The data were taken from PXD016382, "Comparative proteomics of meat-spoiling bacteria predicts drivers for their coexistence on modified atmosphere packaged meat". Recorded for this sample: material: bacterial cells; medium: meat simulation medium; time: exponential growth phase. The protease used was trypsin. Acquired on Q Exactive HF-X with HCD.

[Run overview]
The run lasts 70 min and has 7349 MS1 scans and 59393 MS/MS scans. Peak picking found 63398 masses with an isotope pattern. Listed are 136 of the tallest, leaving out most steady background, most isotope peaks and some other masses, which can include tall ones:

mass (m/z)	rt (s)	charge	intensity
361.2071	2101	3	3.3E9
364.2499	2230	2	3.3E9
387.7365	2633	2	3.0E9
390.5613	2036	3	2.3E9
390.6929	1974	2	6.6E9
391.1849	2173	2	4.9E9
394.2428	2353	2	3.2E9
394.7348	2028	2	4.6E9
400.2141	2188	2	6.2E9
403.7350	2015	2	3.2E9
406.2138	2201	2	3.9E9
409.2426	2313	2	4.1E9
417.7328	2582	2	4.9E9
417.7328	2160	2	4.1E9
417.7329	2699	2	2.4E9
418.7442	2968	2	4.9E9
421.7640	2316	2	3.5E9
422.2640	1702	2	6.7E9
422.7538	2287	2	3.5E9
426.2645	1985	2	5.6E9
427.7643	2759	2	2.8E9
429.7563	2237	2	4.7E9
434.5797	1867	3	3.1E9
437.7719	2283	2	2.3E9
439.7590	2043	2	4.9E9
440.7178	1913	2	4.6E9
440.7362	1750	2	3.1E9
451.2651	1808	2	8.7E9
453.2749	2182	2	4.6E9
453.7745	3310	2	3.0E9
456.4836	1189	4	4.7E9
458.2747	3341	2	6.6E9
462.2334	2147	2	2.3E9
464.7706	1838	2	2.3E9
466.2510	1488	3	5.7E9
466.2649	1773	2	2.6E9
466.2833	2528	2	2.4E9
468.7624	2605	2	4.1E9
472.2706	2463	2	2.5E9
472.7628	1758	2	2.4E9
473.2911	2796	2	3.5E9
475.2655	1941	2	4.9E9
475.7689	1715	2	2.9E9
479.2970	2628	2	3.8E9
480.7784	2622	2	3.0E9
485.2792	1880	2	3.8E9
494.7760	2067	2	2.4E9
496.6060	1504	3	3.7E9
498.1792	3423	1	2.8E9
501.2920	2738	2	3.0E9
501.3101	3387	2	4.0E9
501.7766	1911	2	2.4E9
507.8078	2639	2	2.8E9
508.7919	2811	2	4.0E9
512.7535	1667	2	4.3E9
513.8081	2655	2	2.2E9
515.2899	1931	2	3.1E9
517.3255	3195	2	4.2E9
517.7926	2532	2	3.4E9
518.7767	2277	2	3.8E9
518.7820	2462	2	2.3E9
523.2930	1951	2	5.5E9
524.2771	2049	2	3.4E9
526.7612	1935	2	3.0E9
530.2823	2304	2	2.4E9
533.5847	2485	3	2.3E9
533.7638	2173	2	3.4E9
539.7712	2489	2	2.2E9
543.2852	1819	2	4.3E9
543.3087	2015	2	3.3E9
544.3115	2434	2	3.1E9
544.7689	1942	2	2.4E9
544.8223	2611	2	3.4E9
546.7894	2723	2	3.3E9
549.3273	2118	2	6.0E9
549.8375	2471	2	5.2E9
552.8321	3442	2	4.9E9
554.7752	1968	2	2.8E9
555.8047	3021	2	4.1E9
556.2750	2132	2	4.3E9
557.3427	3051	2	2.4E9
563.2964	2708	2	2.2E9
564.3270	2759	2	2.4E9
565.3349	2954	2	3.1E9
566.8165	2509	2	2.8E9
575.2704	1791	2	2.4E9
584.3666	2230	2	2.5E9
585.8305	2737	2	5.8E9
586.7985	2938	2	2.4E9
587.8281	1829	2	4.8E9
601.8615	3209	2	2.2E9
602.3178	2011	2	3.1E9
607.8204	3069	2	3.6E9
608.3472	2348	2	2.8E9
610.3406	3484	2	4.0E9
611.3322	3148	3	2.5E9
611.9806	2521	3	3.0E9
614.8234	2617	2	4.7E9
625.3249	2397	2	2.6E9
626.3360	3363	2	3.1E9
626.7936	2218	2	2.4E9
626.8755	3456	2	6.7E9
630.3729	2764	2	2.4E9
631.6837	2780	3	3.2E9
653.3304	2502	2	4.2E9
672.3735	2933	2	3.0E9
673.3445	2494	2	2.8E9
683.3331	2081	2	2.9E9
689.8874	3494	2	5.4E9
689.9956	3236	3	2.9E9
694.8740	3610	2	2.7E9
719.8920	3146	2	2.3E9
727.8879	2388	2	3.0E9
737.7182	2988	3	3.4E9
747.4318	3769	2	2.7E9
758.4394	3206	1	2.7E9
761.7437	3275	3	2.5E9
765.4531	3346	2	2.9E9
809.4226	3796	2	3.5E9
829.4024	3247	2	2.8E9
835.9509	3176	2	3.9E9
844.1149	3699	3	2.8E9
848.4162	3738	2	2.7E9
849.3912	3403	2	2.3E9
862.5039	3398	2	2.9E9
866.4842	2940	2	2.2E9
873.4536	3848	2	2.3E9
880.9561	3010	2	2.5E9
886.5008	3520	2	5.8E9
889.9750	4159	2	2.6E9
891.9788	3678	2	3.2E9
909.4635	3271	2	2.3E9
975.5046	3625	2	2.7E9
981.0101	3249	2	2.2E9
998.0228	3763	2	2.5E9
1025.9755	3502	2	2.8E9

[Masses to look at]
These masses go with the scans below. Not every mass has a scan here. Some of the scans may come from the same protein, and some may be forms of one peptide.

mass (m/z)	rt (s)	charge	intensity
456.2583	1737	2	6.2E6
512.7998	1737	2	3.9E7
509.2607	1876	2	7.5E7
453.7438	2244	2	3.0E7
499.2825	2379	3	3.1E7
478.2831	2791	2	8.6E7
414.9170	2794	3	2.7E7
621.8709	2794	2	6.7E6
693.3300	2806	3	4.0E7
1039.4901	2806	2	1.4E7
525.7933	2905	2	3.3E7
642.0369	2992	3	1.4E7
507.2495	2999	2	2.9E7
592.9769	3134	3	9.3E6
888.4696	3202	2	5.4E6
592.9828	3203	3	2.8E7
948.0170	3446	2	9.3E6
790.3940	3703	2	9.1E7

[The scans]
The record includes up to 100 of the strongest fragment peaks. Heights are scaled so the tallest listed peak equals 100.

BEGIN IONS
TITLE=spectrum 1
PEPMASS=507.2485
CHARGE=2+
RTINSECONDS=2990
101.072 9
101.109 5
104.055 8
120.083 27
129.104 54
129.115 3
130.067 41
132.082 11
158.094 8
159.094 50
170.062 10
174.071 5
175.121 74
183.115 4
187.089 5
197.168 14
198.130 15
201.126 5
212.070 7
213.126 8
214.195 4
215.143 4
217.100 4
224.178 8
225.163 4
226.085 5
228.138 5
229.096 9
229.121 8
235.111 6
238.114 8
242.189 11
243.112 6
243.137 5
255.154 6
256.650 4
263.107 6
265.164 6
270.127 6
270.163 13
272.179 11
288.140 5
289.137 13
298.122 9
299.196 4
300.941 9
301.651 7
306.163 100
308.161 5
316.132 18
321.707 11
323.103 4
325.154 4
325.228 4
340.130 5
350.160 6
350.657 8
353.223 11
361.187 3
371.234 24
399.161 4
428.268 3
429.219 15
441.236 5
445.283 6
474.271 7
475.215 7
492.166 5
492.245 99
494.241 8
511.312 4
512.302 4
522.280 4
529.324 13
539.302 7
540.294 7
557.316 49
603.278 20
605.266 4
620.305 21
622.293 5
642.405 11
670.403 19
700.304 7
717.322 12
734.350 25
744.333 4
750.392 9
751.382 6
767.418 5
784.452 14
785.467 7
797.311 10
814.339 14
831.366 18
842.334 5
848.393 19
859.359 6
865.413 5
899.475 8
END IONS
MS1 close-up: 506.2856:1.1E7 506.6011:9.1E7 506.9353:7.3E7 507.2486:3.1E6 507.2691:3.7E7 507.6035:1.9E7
ID: FDFELGER isolated at M+1
Probability correct: 55%
Source protein: GTP-binding protein YqeH, required for biogenesis of 30S ribosome subunit (yqeH, A0A9Q3XTC7), if the peptide is right
What each peak is: 175.121 is y1, 120.083 is immonium F, 848.393 is y7-17, 750.392 is y6, 229.121 is y4-17^2, 158.094 is y1-17, 474.271 is y4, 263.107 is b2, 235.111 is a2, 865.413 is y7, 361.187 is y3, 129.115 is immonium R

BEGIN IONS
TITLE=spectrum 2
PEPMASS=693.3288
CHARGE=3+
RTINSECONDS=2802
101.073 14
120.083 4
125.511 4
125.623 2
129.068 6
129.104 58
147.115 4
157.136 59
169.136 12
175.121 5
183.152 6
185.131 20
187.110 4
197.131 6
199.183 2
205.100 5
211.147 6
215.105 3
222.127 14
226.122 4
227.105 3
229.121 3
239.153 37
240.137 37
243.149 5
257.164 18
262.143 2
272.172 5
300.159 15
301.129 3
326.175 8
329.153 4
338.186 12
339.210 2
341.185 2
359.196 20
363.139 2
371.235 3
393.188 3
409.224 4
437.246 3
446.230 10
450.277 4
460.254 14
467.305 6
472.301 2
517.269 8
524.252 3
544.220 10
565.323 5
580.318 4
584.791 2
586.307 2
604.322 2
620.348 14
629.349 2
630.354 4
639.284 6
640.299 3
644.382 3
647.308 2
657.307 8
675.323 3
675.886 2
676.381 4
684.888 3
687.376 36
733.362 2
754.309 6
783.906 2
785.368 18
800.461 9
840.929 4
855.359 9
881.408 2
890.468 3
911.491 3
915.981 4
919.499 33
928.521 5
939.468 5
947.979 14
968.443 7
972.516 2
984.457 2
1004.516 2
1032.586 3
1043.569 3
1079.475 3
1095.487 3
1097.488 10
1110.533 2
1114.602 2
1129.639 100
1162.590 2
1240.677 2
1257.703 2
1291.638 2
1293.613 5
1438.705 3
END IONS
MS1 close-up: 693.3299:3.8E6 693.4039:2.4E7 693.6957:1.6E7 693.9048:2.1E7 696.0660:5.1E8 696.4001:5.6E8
ID: HYNEIQPVELTDDDFSR
Probability correct: 90%
Source protein: GTP-binding protein YqeH, required for biogenesis of 30S ribosome subunit (yqeH, A0A9Q3XTC7)
What each peak is: 785.368 is b6, 101.073 is immonium Q, 1097.488 is y9, 544.220 is b4, 855.359 is y7, 657.307 is b5, 968.443 is y8, 754.309 is y6, 639.284 is y5, 1293.613 is y11, 175.121 is y1, 329.153 is b5^2, 120.083 is immonium F, 409.224 is y3, 524.252 is y4, 393.188 is b6^2, 1079.475 is y9-18, 301.129 is b2, 647.308 is y11^2, 1110.533 is b9
Probable second peptide in the scan: AIDVNKFESM[+15.9949]QIGLASPDK (3+), giving 147.115 is y1, 185.131 is b2, 262.143 is y2, 300.159 is b3, 359.196 is y3, 446.230 is y4, 517.269 is y5, 630.354 is y6, 687.376 is y7, 800.461 is y8, 928.521 is y9, 1004.516 is b9, 1162.590 is y11, 1291.638 is y12, 1438.705 is y13

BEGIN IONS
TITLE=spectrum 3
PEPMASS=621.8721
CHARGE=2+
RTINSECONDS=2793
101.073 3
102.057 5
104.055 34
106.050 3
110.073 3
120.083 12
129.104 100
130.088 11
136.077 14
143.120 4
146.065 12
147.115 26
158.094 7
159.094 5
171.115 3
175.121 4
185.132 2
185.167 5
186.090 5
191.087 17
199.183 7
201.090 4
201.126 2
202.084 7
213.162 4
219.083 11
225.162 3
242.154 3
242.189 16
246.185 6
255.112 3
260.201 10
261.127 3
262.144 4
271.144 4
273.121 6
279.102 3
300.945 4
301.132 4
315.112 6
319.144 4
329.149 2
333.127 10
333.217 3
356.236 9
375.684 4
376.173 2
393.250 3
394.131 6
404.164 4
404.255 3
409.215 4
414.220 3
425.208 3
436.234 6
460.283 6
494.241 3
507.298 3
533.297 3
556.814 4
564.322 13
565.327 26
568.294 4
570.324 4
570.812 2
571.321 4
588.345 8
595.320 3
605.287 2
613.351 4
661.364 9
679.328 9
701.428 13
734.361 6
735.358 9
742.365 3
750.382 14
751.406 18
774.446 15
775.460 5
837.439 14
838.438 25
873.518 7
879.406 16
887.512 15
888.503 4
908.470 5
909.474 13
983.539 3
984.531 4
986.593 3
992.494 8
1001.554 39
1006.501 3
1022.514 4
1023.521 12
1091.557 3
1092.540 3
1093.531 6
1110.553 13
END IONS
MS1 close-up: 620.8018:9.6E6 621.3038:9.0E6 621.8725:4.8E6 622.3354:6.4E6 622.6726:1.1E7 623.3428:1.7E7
ID: LKNWLQAELK
Probability correct: 99%
Source protein: a variant or close relative of GTP-binding protein YqeH, required for biogenesis of 30S ribosome subunit (yqeH, A0A9Q3XTC7)
What each peak is: 129.104 is y1-18, 1001.554 is y8, 565.327 is y9^2, 147.115 is y1, 242.189 is b2, 887.512 is y7, 701.428 is y6, 130.088 is y1-17, 260.201 is y2, 356.236 is b3, 588.345 is y5, 460.283 is y4, 102.057 is immonium E, 159.094 is immonium W, 571.321 is y5-17, 984.531 is y8-17, 556.814 is y9-17^2, 101.073 is immonium Q, 225.162 is b2-17, 983.539 is b8, 414.220 is NWL internal, 329.149 is QAE internal
Probable second peptide in the scan: MSNASWGNFVK (2+), giving 219.083 is b2, 246.185 is y2, 333.127 is b3, 404.164 is b4, 507.298 is y4, 564.322 is y5, 837.439 is y7, 908.470 is y8, 1022.514 is y9

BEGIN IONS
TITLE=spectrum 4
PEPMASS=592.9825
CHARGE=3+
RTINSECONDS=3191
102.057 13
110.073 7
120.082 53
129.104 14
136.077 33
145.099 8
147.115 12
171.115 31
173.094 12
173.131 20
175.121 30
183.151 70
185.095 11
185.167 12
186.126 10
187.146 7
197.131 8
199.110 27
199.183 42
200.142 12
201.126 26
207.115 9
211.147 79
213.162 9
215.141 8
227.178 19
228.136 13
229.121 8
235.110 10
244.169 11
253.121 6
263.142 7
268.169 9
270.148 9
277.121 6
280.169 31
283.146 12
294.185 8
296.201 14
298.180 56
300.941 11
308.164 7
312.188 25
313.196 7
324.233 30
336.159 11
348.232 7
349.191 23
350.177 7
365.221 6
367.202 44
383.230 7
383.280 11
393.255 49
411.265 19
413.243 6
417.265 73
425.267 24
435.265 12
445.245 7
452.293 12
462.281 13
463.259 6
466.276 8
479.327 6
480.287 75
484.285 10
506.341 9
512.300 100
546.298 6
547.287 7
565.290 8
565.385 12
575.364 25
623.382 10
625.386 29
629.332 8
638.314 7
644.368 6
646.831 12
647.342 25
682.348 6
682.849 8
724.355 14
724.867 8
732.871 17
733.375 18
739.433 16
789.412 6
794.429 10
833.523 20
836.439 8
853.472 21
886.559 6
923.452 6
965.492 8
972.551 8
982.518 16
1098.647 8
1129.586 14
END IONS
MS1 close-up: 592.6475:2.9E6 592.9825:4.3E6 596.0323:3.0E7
ID: TPITAYFENNLSLHR isolated at M+1
Probability correct: 99%
Source protein: GTP-binding protein YqeH, required for biogenesis of 30S ribosome subunit (yqeH, A0A9Q3XTC7)
What each peak is: 512.300 is y4, 120.082 is immonium F, 136.077 is immonium Y, 171.115 is a2, 175.121 is y1, 625.386 is y5, 199.110 is b2, 647.342 is b6, 425.267 is y3, 853.472 is y7, 733.375 is y12^2+i, 732.871 is y12^2, 982.518 is y8, 739.433 is y6, 1129.586 is y9, 724.355 is y12-17^2, 102.057 is immonium E, 646.831 is y10^2, 336.159 is TAY internal, 794.429 is b7, 484.285 is b5, 836.439 is y7-17, 629.332 is b6-18, 466.276 is b5-18, 565.290 is y9^2, 682.849 is y11^2+i, 294.185 is b3-18, 965.492 is y8-17, 313.196 is y5^2, 383.230 is PITA internal, 110.073 is immonium H, 638.314 is y10-17^2, 546.298 is PITAY internal, 789.412 is y13^2, 682.348 is y11^2, 923.452 is b8, 413.243 is b4

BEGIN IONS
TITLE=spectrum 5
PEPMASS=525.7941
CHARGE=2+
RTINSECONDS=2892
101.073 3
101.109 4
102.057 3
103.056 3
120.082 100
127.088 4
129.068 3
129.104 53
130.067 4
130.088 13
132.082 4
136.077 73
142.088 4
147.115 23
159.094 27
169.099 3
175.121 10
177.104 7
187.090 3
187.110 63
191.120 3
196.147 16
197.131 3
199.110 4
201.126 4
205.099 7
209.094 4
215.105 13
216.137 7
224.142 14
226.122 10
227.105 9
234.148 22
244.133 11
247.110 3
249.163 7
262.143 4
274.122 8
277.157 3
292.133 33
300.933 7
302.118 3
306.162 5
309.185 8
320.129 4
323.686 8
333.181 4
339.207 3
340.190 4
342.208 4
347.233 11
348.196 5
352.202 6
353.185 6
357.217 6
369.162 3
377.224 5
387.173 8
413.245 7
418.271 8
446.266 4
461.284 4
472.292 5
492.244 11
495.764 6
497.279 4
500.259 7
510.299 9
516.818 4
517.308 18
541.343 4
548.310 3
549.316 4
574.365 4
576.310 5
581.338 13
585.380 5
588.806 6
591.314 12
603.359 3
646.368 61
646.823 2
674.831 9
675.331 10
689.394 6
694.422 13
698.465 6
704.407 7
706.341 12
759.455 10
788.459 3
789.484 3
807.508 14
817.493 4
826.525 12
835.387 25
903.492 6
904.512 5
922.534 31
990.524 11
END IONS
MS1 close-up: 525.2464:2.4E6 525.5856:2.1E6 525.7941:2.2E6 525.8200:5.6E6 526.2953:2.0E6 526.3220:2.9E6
ID: AGYLPMSALK
Probability correct: 99%
Source protein: GTP-binding protein YqeH, required for biogenesis of 30S ribosome subunit (yqeH, A0A9Q3XTC7)
What each peak is: 136.077 is immonium Y, 646.368 is y6, 129.104 is y1-18, 292.133 is b3, 147.115 is y1, 130.088 is y1-17, 759.455 is y7, 274.122 is b3-18, 418.271 is y4, 387.173 is PMSA internal, 323.686 is y6^2, 500.259 is PMSAL internal, 904.512 is y8-18, 101.109 is immonium K, 549.316 is y5, 101.073 is a2, 129.068 is b2
Probable second peptide in the scan: KDLLAYLSK (2+), giving 234.148 is y2, 244.133 is b2, 347.233 is y3, 357.217 is b3, 510.299 is y4, 541.343 is b5, 581.338 is y5, 694.422 is y6, 704.407 is b6, 807.508 is y7, 817.493 is b7, 922.534 is y8

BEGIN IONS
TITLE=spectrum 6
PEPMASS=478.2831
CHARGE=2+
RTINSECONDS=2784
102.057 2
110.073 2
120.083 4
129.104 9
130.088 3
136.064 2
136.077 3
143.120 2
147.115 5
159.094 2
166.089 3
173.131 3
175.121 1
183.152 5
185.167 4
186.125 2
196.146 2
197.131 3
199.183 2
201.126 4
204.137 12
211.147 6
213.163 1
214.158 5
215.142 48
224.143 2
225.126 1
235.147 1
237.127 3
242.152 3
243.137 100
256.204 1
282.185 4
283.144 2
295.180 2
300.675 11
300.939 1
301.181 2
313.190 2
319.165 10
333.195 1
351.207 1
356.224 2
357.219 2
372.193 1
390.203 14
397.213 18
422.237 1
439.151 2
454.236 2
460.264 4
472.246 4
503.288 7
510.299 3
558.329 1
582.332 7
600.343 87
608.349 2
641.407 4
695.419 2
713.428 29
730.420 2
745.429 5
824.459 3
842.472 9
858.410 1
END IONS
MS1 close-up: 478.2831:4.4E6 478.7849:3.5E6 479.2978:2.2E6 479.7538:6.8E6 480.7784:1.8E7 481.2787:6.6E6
ID: IEIPLADGK
Probability correct: 99%
Source protein: a variant or close relative of GTP-binding protein YqeH, required for biogenesis of 30S ribosome subunit (yqeH, A0A9Q3XTC7)
What each peak is: 243.137 is b2, 600.343 is y6, 215.142 is a2, 713.428 is y7, 397.213 is PLAD internal, 390.203 is y4, 204.137 is y2, 300.675 is y6^2, 319.165 is y3, 129.104 is y1-18, 842.472 is y8, 582.332 is y6-18, 503.288 is y5, 211.147 is IP internal, 183.152 is IP-28 internal, 147.115 is y1, 282.185 is PLA internal, 824.459 is y8-18, 130.088 is y1-17, 356.224 is b3, 695.419 is y7-18, 102.057 is immonium E, 357.219 is y7^2, 454.236 is PLADG internal, 186.125 is y2-18, 372.193 is y4-18, 225.126 is b2-18

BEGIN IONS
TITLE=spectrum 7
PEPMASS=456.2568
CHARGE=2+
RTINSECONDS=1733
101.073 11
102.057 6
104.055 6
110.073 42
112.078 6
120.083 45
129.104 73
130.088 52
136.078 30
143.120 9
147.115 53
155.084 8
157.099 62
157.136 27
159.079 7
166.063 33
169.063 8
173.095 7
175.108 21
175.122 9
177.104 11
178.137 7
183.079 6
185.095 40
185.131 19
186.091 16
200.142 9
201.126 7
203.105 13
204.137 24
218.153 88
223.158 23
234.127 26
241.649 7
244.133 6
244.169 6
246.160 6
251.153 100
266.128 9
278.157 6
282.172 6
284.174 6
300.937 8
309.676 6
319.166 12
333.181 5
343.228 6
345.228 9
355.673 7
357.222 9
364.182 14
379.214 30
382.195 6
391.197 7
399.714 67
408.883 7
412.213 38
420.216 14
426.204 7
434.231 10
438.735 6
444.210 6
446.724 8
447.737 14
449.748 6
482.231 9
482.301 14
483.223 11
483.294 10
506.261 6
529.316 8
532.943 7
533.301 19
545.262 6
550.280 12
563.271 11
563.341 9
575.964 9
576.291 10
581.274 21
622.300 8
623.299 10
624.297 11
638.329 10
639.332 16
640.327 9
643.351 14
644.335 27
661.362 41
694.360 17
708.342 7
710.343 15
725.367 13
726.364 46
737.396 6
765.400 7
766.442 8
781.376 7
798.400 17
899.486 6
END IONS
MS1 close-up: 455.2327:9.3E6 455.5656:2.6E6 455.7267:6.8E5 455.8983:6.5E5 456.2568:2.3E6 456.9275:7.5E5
ID: LHQISDAK
Probability correct: 99%
Source protein: GTP-binding protein YqeH, required for biogenesis of 30S ribosome subunit (yqeH, A0A9Q3XTC7)
What each peak is: 251.153 is b2, 218.153 is y2, 129.104 is y1-18, 399.714 is y7^2, 147.115 is y1, 130.088 is y1-17, 110.073 is immonium H, 661.362 is y6, 379.214 is b3, 644.335 is y6-17, 223.158 is a2, 533.301 is y5, 694.360 is b6, 643.351 is y6-18, 420.216 is y4, 101.073 is immonium Q, 200.142 is y2-18, 201.126 is y2-17, 765.400 is b7, 391.197 is y7-17^2, 333.181 is y3

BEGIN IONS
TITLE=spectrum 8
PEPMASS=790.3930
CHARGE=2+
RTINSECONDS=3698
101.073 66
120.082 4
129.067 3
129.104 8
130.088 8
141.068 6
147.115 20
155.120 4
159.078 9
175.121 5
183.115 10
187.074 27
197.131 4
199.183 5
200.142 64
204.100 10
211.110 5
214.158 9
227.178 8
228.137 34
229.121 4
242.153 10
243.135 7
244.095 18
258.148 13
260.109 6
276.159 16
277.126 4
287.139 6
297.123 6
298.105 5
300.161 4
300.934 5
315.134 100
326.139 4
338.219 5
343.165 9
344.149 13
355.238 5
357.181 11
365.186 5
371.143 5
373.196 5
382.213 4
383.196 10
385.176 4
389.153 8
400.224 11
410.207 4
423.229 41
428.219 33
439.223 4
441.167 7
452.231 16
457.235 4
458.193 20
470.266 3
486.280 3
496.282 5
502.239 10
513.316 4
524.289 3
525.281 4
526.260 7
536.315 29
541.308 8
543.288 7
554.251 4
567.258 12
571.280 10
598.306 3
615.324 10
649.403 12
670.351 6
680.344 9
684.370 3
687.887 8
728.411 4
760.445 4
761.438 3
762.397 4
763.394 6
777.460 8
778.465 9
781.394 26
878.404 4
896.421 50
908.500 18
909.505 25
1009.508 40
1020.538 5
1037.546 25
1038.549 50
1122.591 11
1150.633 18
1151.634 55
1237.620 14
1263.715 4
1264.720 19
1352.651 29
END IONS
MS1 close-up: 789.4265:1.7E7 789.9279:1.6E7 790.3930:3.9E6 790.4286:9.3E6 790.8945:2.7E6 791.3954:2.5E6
ID: NLDDLLDTIDNYR
Probability correct: 99%
Source protein: GTP-binding protein YqeH, required for biogenesis of 30S ribosome subunit (yqeH, A0A9Q3XTC7)
What each peak is: 200.142 is a2, 896.421 is y7, 1009.508 is y8, 228.137 is b2, 1352.651 is y11, 781.394 is y6, 458.193 is b4, 452.231 is y3, 1237.620 is y10, 344.149 is LDD internal, 567.258 is y4, 1122.591 is y9, 571.280 is b5, 343.165 is b3, 680.344 is y5, 543.288 is a5, 441.167 is b4-17, 211.110 is b2-17, 175.121 is y1, 457.235 is LDDL internal, 554.251 is b5-17, 326.139 is b3-17, 878.404 is y7-18, 684.370 is b6
Probable second peptide in the scan: ADQLLEMQILFEK (2+), giving 147.115 is y1, 187.074 is b2, 276.159 is y2, 315.134 is b3, 423.229 is y3, 428.219 is b4, 536.315 is y4, 541.308 is b5, 649.403 is y5, 670.351 is b6, 777.460 is y6, 908.500 is y7, 1037.546 is y8, 1150.633 is y9, 1263.715 is y10

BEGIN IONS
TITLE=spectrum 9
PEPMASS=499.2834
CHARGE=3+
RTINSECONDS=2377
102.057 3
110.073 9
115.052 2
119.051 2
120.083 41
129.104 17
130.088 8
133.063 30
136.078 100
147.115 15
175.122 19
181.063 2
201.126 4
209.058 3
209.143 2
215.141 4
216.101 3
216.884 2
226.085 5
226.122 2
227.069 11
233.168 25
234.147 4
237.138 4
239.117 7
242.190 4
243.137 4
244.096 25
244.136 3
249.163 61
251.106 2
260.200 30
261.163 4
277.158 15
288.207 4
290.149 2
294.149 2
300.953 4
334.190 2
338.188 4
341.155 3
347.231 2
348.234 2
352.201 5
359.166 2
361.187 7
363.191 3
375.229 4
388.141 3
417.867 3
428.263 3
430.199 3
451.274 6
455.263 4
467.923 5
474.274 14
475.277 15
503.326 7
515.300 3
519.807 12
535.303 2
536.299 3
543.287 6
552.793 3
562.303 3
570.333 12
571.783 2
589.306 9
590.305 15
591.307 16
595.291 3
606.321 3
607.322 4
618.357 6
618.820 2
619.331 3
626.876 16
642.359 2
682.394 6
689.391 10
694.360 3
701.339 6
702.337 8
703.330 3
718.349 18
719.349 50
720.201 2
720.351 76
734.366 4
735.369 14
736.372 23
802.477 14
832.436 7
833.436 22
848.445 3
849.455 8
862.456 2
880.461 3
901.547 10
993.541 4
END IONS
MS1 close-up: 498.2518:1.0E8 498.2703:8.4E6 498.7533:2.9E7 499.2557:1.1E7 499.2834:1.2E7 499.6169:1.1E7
ID: DQITHVLADKDLK
Probability correct: 99%
Source protein: GTP-binding protein YqeH, required for biogenesis of 30S ribosome subunit (yqeH, A0A9Q3XTC7)
What each peak is: 260.200 is y2, 244.096 is b2, 129.104 is y1-18, 626.876 is y11^2, 147.115 is y1, 802.477 is y7, 570.333 is y10^2, 519.807 is y9^2, 227.069 is b2-17, 689.391 is y6, 901.547 is y8, 110.073 is immonium H, 130.088 is y1-17, 503.326 is y4, 451.274 is y8^2, 618.357 is y5, 682.394 is y12-17^2, 352.201 is ITH internal, 226.085 is b2-18, 338.188 is THV internal, 375.229 is y3, 242.190 is y2-18, 552.793 is b10-17^2, 216.101 is a2, 595.291 is b5, 694.360 is b6, 430.199 is ADKD internal, 334.190 is ITH-18 internal, 618.820 is b11^2

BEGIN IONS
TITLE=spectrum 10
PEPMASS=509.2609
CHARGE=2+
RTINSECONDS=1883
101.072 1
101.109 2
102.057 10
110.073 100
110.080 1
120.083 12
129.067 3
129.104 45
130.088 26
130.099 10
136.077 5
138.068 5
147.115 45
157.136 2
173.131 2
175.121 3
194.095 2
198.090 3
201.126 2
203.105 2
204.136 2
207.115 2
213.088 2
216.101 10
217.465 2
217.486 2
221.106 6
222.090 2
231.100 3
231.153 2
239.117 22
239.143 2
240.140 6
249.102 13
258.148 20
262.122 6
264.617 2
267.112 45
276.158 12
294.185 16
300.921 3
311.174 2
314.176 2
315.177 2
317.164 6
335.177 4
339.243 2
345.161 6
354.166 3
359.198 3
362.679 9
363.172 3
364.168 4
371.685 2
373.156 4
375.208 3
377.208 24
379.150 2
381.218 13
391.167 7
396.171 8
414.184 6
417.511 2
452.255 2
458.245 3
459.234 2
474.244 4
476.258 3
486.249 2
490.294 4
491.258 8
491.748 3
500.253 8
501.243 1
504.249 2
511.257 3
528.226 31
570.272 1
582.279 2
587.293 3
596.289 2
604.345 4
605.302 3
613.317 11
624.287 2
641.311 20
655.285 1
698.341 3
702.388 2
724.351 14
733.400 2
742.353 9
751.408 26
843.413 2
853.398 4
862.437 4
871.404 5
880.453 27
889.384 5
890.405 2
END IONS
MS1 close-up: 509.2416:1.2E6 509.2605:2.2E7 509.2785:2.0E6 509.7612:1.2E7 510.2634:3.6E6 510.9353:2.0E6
ID: HEFNITEK
Probability correct: 99%
Source protein: GTP-binding protein YqeH, required for biogenesis of 30S ribosome subunit (yqeH, A0A9Q3XTC7)
What each peak is: 110.073 is immonium H, 267.112 is b2, 147.115 is y1, 129.104 is y1-18, 528.226 is b4, 880.453 is y7, 130.088 is y1-17, 751.408 is y6, 377.208 is y3, 239.117 is a2, 641.311 is b5, 258.148 is y2-18, 724.351 is b6-18, 249.102 is b2-18, 276.158 is y2, 120.083 is immonium F, 613.317 is a5, 102.057 is immonium E, 362.679 is b6-18^2, 500.253 is precursor-18^2, 396.171 is b3-18, 391.167 is EFN internal, 414.184 is b3, 262.122 is FN internal, 871.404 is b7, 373.156 is EFN-18 internal, 862.437 is y7-18, 490.294 is y4, 853.398 is b7-18, 476.258 is FNIT internal, 375.208 is FNI internal, 363.172 is b6-17^2, 231.100 is TE internal, 359.198 is y3-18, 371.685 is b6^2, 733.400 is y6-18, 504.249 is EFNI internal, 101.109 is immonium K, 203.105 is TE-28 internal, 264.617 is b4^2, 624.287 is b5-17, 213.088 is TE-18 internal, 843.413 is a7

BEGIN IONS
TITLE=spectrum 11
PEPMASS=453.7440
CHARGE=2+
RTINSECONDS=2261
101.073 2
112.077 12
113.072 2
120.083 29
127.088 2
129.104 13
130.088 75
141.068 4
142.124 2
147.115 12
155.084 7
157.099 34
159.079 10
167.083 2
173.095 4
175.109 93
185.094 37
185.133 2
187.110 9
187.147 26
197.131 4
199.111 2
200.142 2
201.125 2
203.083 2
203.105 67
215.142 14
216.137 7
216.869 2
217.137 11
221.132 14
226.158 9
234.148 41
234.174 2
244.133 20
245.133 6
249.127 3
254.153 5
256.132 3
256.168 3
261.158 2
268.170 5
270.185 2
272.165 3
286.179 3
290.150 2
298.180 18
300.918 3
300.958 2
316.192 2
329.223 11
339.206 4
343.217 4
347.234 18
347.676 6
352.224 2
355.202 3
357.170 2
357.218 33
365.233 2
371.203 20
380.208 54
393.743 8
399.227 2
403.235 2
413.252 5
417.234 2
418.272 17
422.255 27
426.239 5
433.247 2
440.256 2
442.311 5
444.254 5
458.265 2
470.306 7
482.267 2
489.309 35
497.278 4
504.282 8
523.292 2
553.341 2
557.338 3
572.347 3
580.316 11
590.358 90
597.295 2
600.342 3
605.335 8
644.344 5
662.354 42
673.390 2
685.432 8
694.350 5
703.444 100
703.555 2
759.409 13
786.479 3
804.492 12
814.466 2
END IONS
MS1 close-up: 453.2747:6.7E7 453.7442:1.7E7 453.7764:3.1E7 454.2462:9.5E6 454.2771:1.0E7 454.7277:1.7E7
ID: FPGTTLDR
Probability correct: 99%
Source protein: GTP-binding protein YqeH, required for biogenesis of 30S ribosome subunit (yqeH, A0A9Q3XTC7)
What each peak is: 380.208 is y7^2, 662.354 is y6, 120.083 is immonium F, 244.133 is y4-17^2, 371.203 is y7-18^2, 759.409 is y7, 217.137 is a2, 605.335 is y5, 504.282 is y4, 245.133 is b2, 644.344 is y6-18, 403.235 is y3, 290.150 is y2
Probable second peptide in the scan: TTLTAAISK (2+), giving 147.115 is y1, 203.105 is b2, 234.148 is y2, 316.192 is b3, 347.234 is y3, 418.272 is y4, 489.309 is y5, 590.358 is y6, 703.444 is y7, 804.492 is y8

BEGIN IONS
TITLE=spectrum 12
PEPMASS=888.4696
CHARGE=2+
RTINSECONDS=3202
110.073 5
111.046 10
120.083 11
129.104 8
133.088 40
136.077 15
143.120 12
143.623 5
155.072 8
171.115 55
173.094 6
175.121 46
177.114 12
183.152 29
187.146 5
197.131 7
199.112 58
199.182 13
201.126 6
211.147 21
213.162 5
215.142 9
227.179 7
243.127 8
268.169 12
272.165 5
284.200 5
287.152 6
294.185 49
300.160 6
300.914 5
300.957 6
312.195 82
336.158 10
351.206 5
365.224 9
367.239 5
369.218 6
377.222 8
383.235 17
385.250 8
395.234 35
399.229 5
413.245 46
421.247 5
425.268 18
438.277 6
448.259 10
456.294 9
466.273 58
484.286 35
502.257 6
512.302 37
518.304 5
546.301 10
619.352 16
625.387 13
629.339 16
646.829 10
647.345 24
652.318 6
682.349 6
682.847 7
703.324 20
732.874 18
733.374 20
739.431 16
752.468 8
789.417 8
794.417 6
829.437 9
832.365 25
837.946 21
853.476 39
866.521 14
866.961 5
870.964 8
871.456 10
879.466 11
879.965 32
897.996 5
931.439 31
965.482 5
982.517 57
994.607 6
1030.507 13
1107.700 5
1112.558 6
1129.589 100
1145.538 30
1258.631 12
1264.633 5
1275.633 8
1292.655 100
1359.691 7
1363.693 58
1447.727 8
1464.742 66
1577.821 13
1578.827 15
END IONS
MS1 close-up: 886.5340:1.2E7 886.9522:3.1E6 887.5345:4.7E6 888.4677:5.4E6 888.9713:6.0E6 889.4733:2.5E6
ID: TPITAYFENNLSLHR
Probability correct: 99%
Source protein: GTP-binding protein YqeH, required for biogenesis of 30S ribosome subunit (yqeH, A0A9Q3XTC7)
What each peak is: 1292.655 is y10, 1129.589 is y9, 312.195 is b3, 1464.742 is b13, 1363.693 is y11, 199.112 is b2, 466.273 is b5-18, 982.517 is y8, 171.115 is a2, 294.185 is b3-18, 413.245 is b4, 175.121 is y1, 853.476 is y7, 512.302 is y4, 395.234 is b4-18, 484.286 is b5, 879.965 is precursor-17^2, 183.152 is PI-28 internal, 647.345 is b6, 837.946 is y14^2, 211.147 is PI internal, 733.374 is y12^2+i, 732.874 is y12^2, 425.268 is y3, 383.235 is PITA internal, 629.339 is b6-18, 619.352 is a6, 739.431 is y6, 1578.827 is y13+i, 136.077 is immonium Y, 1577.821 is y13, 625.387 is y5, 120.083 is immonium F, 879.466 is precursor-18^2, 646.829 is y10^2, 546.301 is PITAY internal, 336.158 is TAY internal, 829.437 is y14-17^2, 215.142 is IT internal, 385.250 is a4, 1447.727 is b13-17, 1275.633 is y10-17, 789.417 is y13^2, 682.847 is y11^2+i, 197.131 is IT-18 internal, 1112.558 is y9-17, 173.094 is TA internal, 682.349 is y11^2, 794.417 is b7, 201.126 is LS internal, 1264.633 is b11, 965.482 is y8-17, 284.200 is a3, 187.146 is IT-28 internal, 110.073 is immonium H

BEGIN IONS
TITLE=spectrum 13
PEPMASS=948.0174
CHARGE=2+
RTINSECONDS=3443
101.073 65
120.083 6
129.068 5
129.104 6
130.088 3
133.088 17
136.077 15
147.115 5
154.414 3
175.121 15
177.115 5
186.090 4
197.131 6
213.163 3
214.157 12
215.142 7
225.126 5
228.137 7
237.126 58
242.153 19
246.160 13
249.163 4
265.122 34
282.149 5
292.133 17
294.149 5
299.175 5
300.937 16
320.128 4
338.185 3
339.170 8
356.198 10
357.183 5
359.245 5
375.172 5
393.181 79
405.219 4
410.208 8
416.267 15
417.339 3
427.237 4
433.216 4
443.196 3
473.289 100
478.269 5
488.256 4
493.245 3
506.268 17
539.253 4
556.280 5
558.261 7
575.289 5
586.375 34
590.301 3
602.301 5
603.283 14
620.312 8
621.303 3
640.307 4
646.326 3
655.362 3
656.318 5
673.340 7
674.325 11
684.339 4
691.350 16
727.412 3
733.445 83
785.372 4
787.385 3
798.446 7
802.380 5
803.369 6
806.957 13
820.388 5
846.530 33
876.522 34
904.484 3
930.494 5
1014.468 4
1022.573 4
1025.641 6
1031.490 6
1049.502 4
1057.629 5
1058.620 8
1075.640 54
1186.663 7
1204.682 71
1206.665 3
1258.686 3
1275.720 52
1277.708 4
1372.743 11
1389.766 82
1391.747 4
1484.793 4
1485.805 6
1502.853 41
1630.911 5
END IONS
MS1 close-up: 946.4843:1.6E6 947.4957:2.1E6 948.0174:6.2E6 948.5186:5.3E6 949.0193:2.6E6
ID: TYQLNAEQTIFIGGLAR
Probability correct: 99%
Source protein: GTP-binding protein YqeH, required for biogenesis of 30S ribosome subunit (yqeH, A0A9Q3XTC7)
What each peak is: 473.289 is y5, 733.445 is y7, 1389.766 is y13, 393.181 is b3, 1204.682 is y11, 101.073 is immonium Q, 237.126 is a2, 1075.640 is y10, 1275.720 is y12, 1502.853 is y14, 586.375 is y6, 265.122 is b2, 846.530 is y8, 242.153 is QL internal, 506.268 is b4, 292.133 is YQ internal, 691.350 is b6, 175.121 is y1, 416.267 is y4, 136.077 is immonium Y, 603.283 is b5-17, 246.160 is y2, 806.957 is y15-18^2, 214.157 is QL-28 internal, 1372.743 is y13-17, 674.325 is b6-17, 356.198 is QLN internal, 620.312 is b5, 1058.620 is y10-17, 673.340 is b6-18, 228.137 is LN internal, 215.142 is TI internal, 1186.663 is y11-18, 803.369 is b7-17, 1031.490 is b9-18, 197.131 is TI-18 internal, 120.083 is immonium F, 820.388 is b7, 299.175 is LNA internal, 1057.629 is y10-18, 802.380 is b7-18, 375.172 is b3-18, 1630.911 is y15, 359.245 is y3, 602.301 is b5-18, 478.269 is a4, 405.219 is YQL internal, 427.237 is QLNA internal, 488.256 is b4-18, 1049.502 is b9, 186.090 is NA internal, 443.196 is NAEQ internal, 1258.686 is y12-17

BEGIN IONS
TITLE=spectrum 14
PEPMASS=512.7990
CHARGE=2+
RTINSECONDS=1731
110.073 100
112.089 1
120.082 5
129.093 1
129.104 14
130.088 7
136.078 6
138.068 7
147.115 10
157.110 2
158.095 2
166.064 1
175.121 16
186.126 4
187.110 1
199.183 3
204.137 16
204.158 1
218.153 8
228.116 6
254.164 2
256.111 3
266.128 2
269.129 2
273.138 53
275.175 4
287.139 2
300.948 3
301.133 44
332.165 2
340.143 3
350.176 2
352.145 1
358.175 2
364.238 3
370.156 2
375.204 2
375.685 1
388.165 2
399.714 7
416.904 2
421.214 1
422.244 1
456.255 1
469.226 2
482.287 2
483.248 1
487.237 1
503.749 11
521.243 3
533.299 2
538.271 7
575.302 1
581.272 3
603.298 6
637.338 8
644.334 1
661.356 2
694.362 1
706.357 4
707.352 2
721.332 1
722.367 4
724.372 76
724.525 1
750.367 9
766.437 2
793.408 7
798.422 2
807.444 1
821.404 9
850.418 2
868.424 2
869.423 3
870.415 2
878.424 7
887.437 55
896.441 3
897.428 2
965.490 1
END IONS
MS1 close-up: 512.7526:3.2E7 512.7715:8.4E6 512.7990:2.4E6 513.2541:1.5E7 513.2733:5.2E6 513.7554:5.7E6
Compared with scan 7, the neutral mass is about 113.08 Da heavier. The two peak together, so the shorter may have broken off the longer in the ion source. Shared peaks include scan 7's y1, y2, y5, y6 and y7^2. Moved by the same mass: that scan's b2 to 364.238 (b3 here), b6 to 807.444 (b7 here).
ID: LLHQISDAK
Probability correct: 99%
Source protein: GTP-binding protein YqeH, required for biogenesis of 30S ribosome subunit (yqeH, A0A9Q3XTC7)
What each peak is: 110.073 is immonium H, 129.104 is y1-18, 147.115 is y1, 218.153 is y2, 130.088 is y1-17, 399.714 is y7^2, 364.238 is b3, 199.183 is a2, 661.356 is y6, 798.422 is y7, 533.299 is y5, 644.334 is y6-17, 456.255 is y8^2, 807.444 is b7
Probable second peptide in the scan: HYSVYAER (2+), giving 175.121 is y1, 301.133 is b2, 375.204 is y3, 388.165 is b3, 487.237 is b4, 538.271 is y4, 637.338 is y5, 724.372 is y6, 887.437 is y7

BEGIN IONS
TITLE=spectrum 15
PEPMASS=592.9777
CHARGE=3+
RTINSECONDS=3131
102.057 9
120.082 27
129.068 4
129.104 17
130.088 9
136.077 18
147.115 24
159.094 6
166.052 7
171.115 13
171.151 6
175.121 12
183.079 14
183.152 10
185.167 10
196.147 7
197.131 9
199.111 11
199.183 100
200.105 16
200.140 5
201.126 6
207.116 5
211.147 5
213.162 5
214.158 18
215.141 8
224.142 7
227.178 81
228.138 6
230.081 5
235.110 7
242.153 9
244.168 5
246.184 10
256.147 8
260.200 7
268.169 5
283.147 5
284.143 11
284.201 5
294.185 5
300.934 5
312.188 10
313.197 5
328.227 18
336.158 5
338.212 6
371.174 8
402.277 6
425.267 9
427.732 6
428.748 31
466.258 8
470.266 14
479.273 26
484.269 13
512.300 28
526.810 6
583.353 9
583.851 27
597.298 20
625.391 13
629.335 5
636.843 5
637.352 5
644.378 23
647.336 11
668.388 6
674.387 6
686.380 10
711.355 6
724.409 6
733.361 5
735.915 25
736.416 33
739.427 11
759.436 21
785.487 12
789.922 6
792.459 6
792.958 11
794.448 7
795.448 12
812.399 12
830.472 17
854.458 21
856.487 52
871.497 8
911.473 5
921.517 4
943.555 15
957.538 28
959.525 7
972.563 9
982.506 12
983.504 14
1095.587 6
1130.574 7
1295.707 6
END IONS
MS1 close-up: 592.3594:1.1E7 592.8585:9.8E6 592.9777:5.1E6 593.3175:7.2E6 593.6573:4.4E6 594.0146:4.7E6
Relative to scan 12, the neutral mass is about 0.99 Da heavier. The peaks in common include that scan's b2, y1, y3, y4, y5 and y6. Shifted by that mass, divided by the ion's charge: that scan's y7 to 854.458, y8 to 983.504, y9 to 1130.574, y12^2 to 733.361, y13^2 to 789.922.
ID: TPITAYFEN[+0.9840]NLSLHR
Probability correct: 90%
Other possibilities: TPITAYFENN[+0.9840]LSLHR, 10%
Source protein: GTP-binding protein YqeH, required for biogenesis of 30S ribosome subunit (yqeH, A0A9Q3XTC7)
What each peak is, taking the likeliest candidate: 512.300 is y4, 120.082 is immonium F, 854.458 is y7, 136.077 is immonium Y, 983.504 is y8, 625.391 is y5, 171.115 is a2, 175.121 is y1, 199.111 is b2, 739.427 is y6, 102.057 is immonium E, 425.267 is y3, 1130.574 is y9, 789.922 is y13^2, 427.732 is y7^2, 294.185 is b3-18, 733.361 is y12^2, 313.197 is y5^2, 284.201 is a3, 629.335 is b6-18

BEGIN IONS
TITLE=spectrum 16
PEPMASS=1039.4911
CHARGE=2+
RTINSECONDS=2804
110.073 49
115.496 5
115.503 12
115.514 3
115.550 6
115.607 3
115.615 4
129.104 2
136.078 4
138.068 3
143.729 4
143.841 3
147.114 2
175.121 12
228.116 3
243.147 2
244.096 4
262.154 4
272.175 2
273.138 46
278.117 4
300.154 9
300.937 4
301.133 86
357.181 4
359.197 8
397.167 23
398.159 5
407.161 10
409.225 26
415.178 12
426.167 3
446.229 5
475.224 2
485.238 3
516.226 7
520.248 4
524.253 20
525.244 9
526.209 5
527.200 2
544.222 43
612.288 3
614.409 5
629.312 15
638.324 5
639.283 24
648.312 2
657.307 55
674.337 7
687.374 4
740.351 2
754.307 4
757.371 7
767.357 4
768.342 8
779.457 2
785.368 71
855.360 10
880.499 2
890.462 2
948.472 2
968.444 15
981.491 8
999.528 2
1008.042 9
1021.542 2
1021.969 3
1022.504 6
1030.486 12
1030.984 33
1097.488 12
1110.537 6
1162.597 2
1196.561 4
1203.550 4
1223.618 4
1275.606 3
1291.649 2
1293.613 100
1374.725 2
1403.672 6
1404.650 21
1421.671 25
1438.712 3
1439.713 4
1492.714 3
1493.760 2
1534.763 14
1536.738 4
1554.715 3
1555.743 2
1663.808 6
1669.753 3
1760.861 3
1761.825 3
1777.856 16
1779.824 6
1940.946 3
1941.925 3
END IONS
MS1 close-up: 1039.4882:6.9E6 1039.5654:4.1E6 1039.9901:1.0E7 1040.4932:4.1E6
Same neutral mass as scan 2, in a different charge state and at about the same time. The peaks in common include scan 2's y3, y4, y5, y6, y7, y8, y9 and y11.
ID: HYNEIQPVELTDDDFSR
Probability correct: 99%
Source protein: GTP-binding protein YqeH, required for biogenesis of 30S ribosome subunit (yqeH, A0A9Q3XTC7)
What each peak is: 1293.613 is y11, 301.133 is b2, 785.368 is b6, 657.307 is b5, 110.073 is immonium H, 273.138 is a2, 544.222 is b4, 1030.984 is precursor-17^2, 409.225 is y3, 1421.671 is y12, 639.283 is y5, 397.167 is b3-18, 1404.650 is y12-17, 524.253 is y4, 1777.856 is y15, 629.312 is a5, 968.444 is y8, 1534.763 is y13, 1030.486 is precursor-18^2, 1097.488 is y9, 175.121 is y1, 415.178 is b3, 407.161 is YNE internal, 855.360 is y7, 768.342 is b6-17, 981.491 is b8, 516.226 is a4, 757.371 is a6, 1663.808 is y14, 1110.537 is b9, 1403.672 is y12-18, 526.209 is b4-18, 754.307 is y6, 278.117 is YN internal, 767.357 is b6-18, 520.248 is YNEI internal, 357.181 is NEI internal, 1196.561 is y10, 244.096 is NE internal, 1223.618 is b10, 262.154 is y2, 136.078 is immonium Y, 1669.753 is b14, 1554.715 is b13, 485.238 is NEIQ internal, 1275.606 is y11-18, 527.200 is b4-17

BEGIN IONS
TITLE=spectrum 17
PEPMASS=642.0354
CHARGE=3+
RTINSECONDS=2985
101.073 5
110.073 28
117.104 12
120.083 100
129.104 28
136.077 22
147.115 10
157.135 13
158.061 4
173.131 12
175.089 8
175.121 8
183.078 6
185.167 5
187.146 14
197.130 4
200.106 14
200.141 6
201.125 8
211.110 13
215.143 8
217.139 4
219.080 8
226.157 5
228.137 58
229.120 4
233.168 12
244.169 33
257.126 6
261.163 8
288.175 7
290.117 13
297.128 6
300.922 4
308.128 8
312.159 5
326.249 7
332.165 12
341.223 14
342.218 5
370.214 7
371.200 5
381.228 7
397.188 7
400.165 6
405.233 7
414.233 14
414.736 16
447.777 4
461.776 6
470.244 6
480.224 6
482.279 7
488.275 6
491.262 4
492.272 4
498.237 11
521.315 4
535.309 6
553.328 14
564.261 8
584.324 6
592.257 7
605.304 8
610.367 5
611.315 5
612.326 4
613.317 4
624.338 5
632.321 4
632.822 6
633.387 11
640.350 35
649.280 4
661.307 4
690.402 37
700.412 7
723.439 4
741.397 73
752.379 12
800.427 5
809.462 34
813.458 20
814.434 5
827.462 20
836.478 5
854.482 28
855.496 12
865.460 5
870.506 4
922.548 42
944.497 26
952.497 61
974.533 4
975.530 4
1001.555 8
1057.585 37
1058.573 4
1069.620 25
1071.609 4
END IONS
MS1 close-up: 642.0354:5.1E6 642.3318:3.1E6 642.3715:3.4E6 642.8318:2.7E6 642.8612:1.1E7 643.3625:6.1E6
ID: AQGIKPVDIFLTSATHPK isolated at M+1
Probability correct: 99%
Source protein: GTP-binding protein YqeH, required for biogenesis of 30S ribosome subunit (yqeH, A0A9Q3XTC7)
What each peak is: 120.083 is immonium F, 741.397 is y7, 922.548 is b9, 640.350 is y6, 809.462 is b8, 244.169 is y2, 129.104 is y1-18, 110.073 is immonium H, 854.482 is y8, 1069.620 is b10, 200.106 is b2, 147.115 is y1, 1001.555 is y9, 405.233 is b8^2, 397.188 is SATH internal, 482.279 is y4, 381.228 is y3, 370.214 is b4, 183.078 is b2-17, 257.126 is b3, 461.776 is b9^2, 535.309 is b10^2, 342.218 is a4, 371.200 is y7^2, 101.073 is immonium Q, 312.159 is PVD internal, 836.478 is y8-18, 226.157 is y2-18, 492.272 is y9-18^2

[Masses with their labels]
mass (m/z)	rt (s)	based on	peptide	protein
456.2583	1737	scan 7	LHQISDAK	yqeH
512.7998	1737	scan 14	LLHQISDAK	yqeH
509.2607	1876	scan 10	HEFNITEK	yqeH
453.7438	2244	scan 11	FPGTTLDR	yqeH
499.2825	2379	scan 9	DQITHVLADKDLK	yqeH
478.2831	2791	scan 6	IEIPLADGK	a variant or close relative of yqeH
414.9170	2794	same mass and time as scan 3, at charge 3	LKNWLQAELK	a variant or close relative of yqeH
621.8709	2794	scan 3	LKNWLQAELK	a variant or close relative of yqeH
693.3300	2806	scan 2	HYNEIQPVELTDDDFSR	yqeH
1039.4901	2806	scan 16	HYNEIQPVELTDDDFSR	yqeH
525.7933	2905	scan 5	AGYLPMSALK	yqeH
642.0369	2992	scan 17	AQGIKPVDIFLTSATHPK isolated at M+1	yqeH
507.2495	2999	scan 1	FDFELGER isolated at M+1 (uncertain)	yqeH, if the peptide is right
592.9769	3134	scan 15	TPITAYFEN[+0.9840]NLSLHR (site uncertain)	yqeH
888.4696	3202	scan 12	TPITAYFENNLSLHR	yqeH
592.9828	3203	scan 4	TPITAYFENNLSLHR isolated at M+1	yqeH
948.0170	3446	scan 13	TYQLNAEQTIFIGGLAR	yqeH
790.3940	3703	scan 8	NLDDLLDTIDNYR	yqeH

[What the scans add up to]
- Scans 2, 3, 4, 5, 6, 7, 8, 9, 10, 11, 12, 13, 14, 15, 16 and 17: 13 peptides of GTP-binding protein YqeH, required for biogenesis of 30S ribosome subunit (yqeH, A0A9Q3XTC7) or of its close relatives. Scan 1 may belong here too.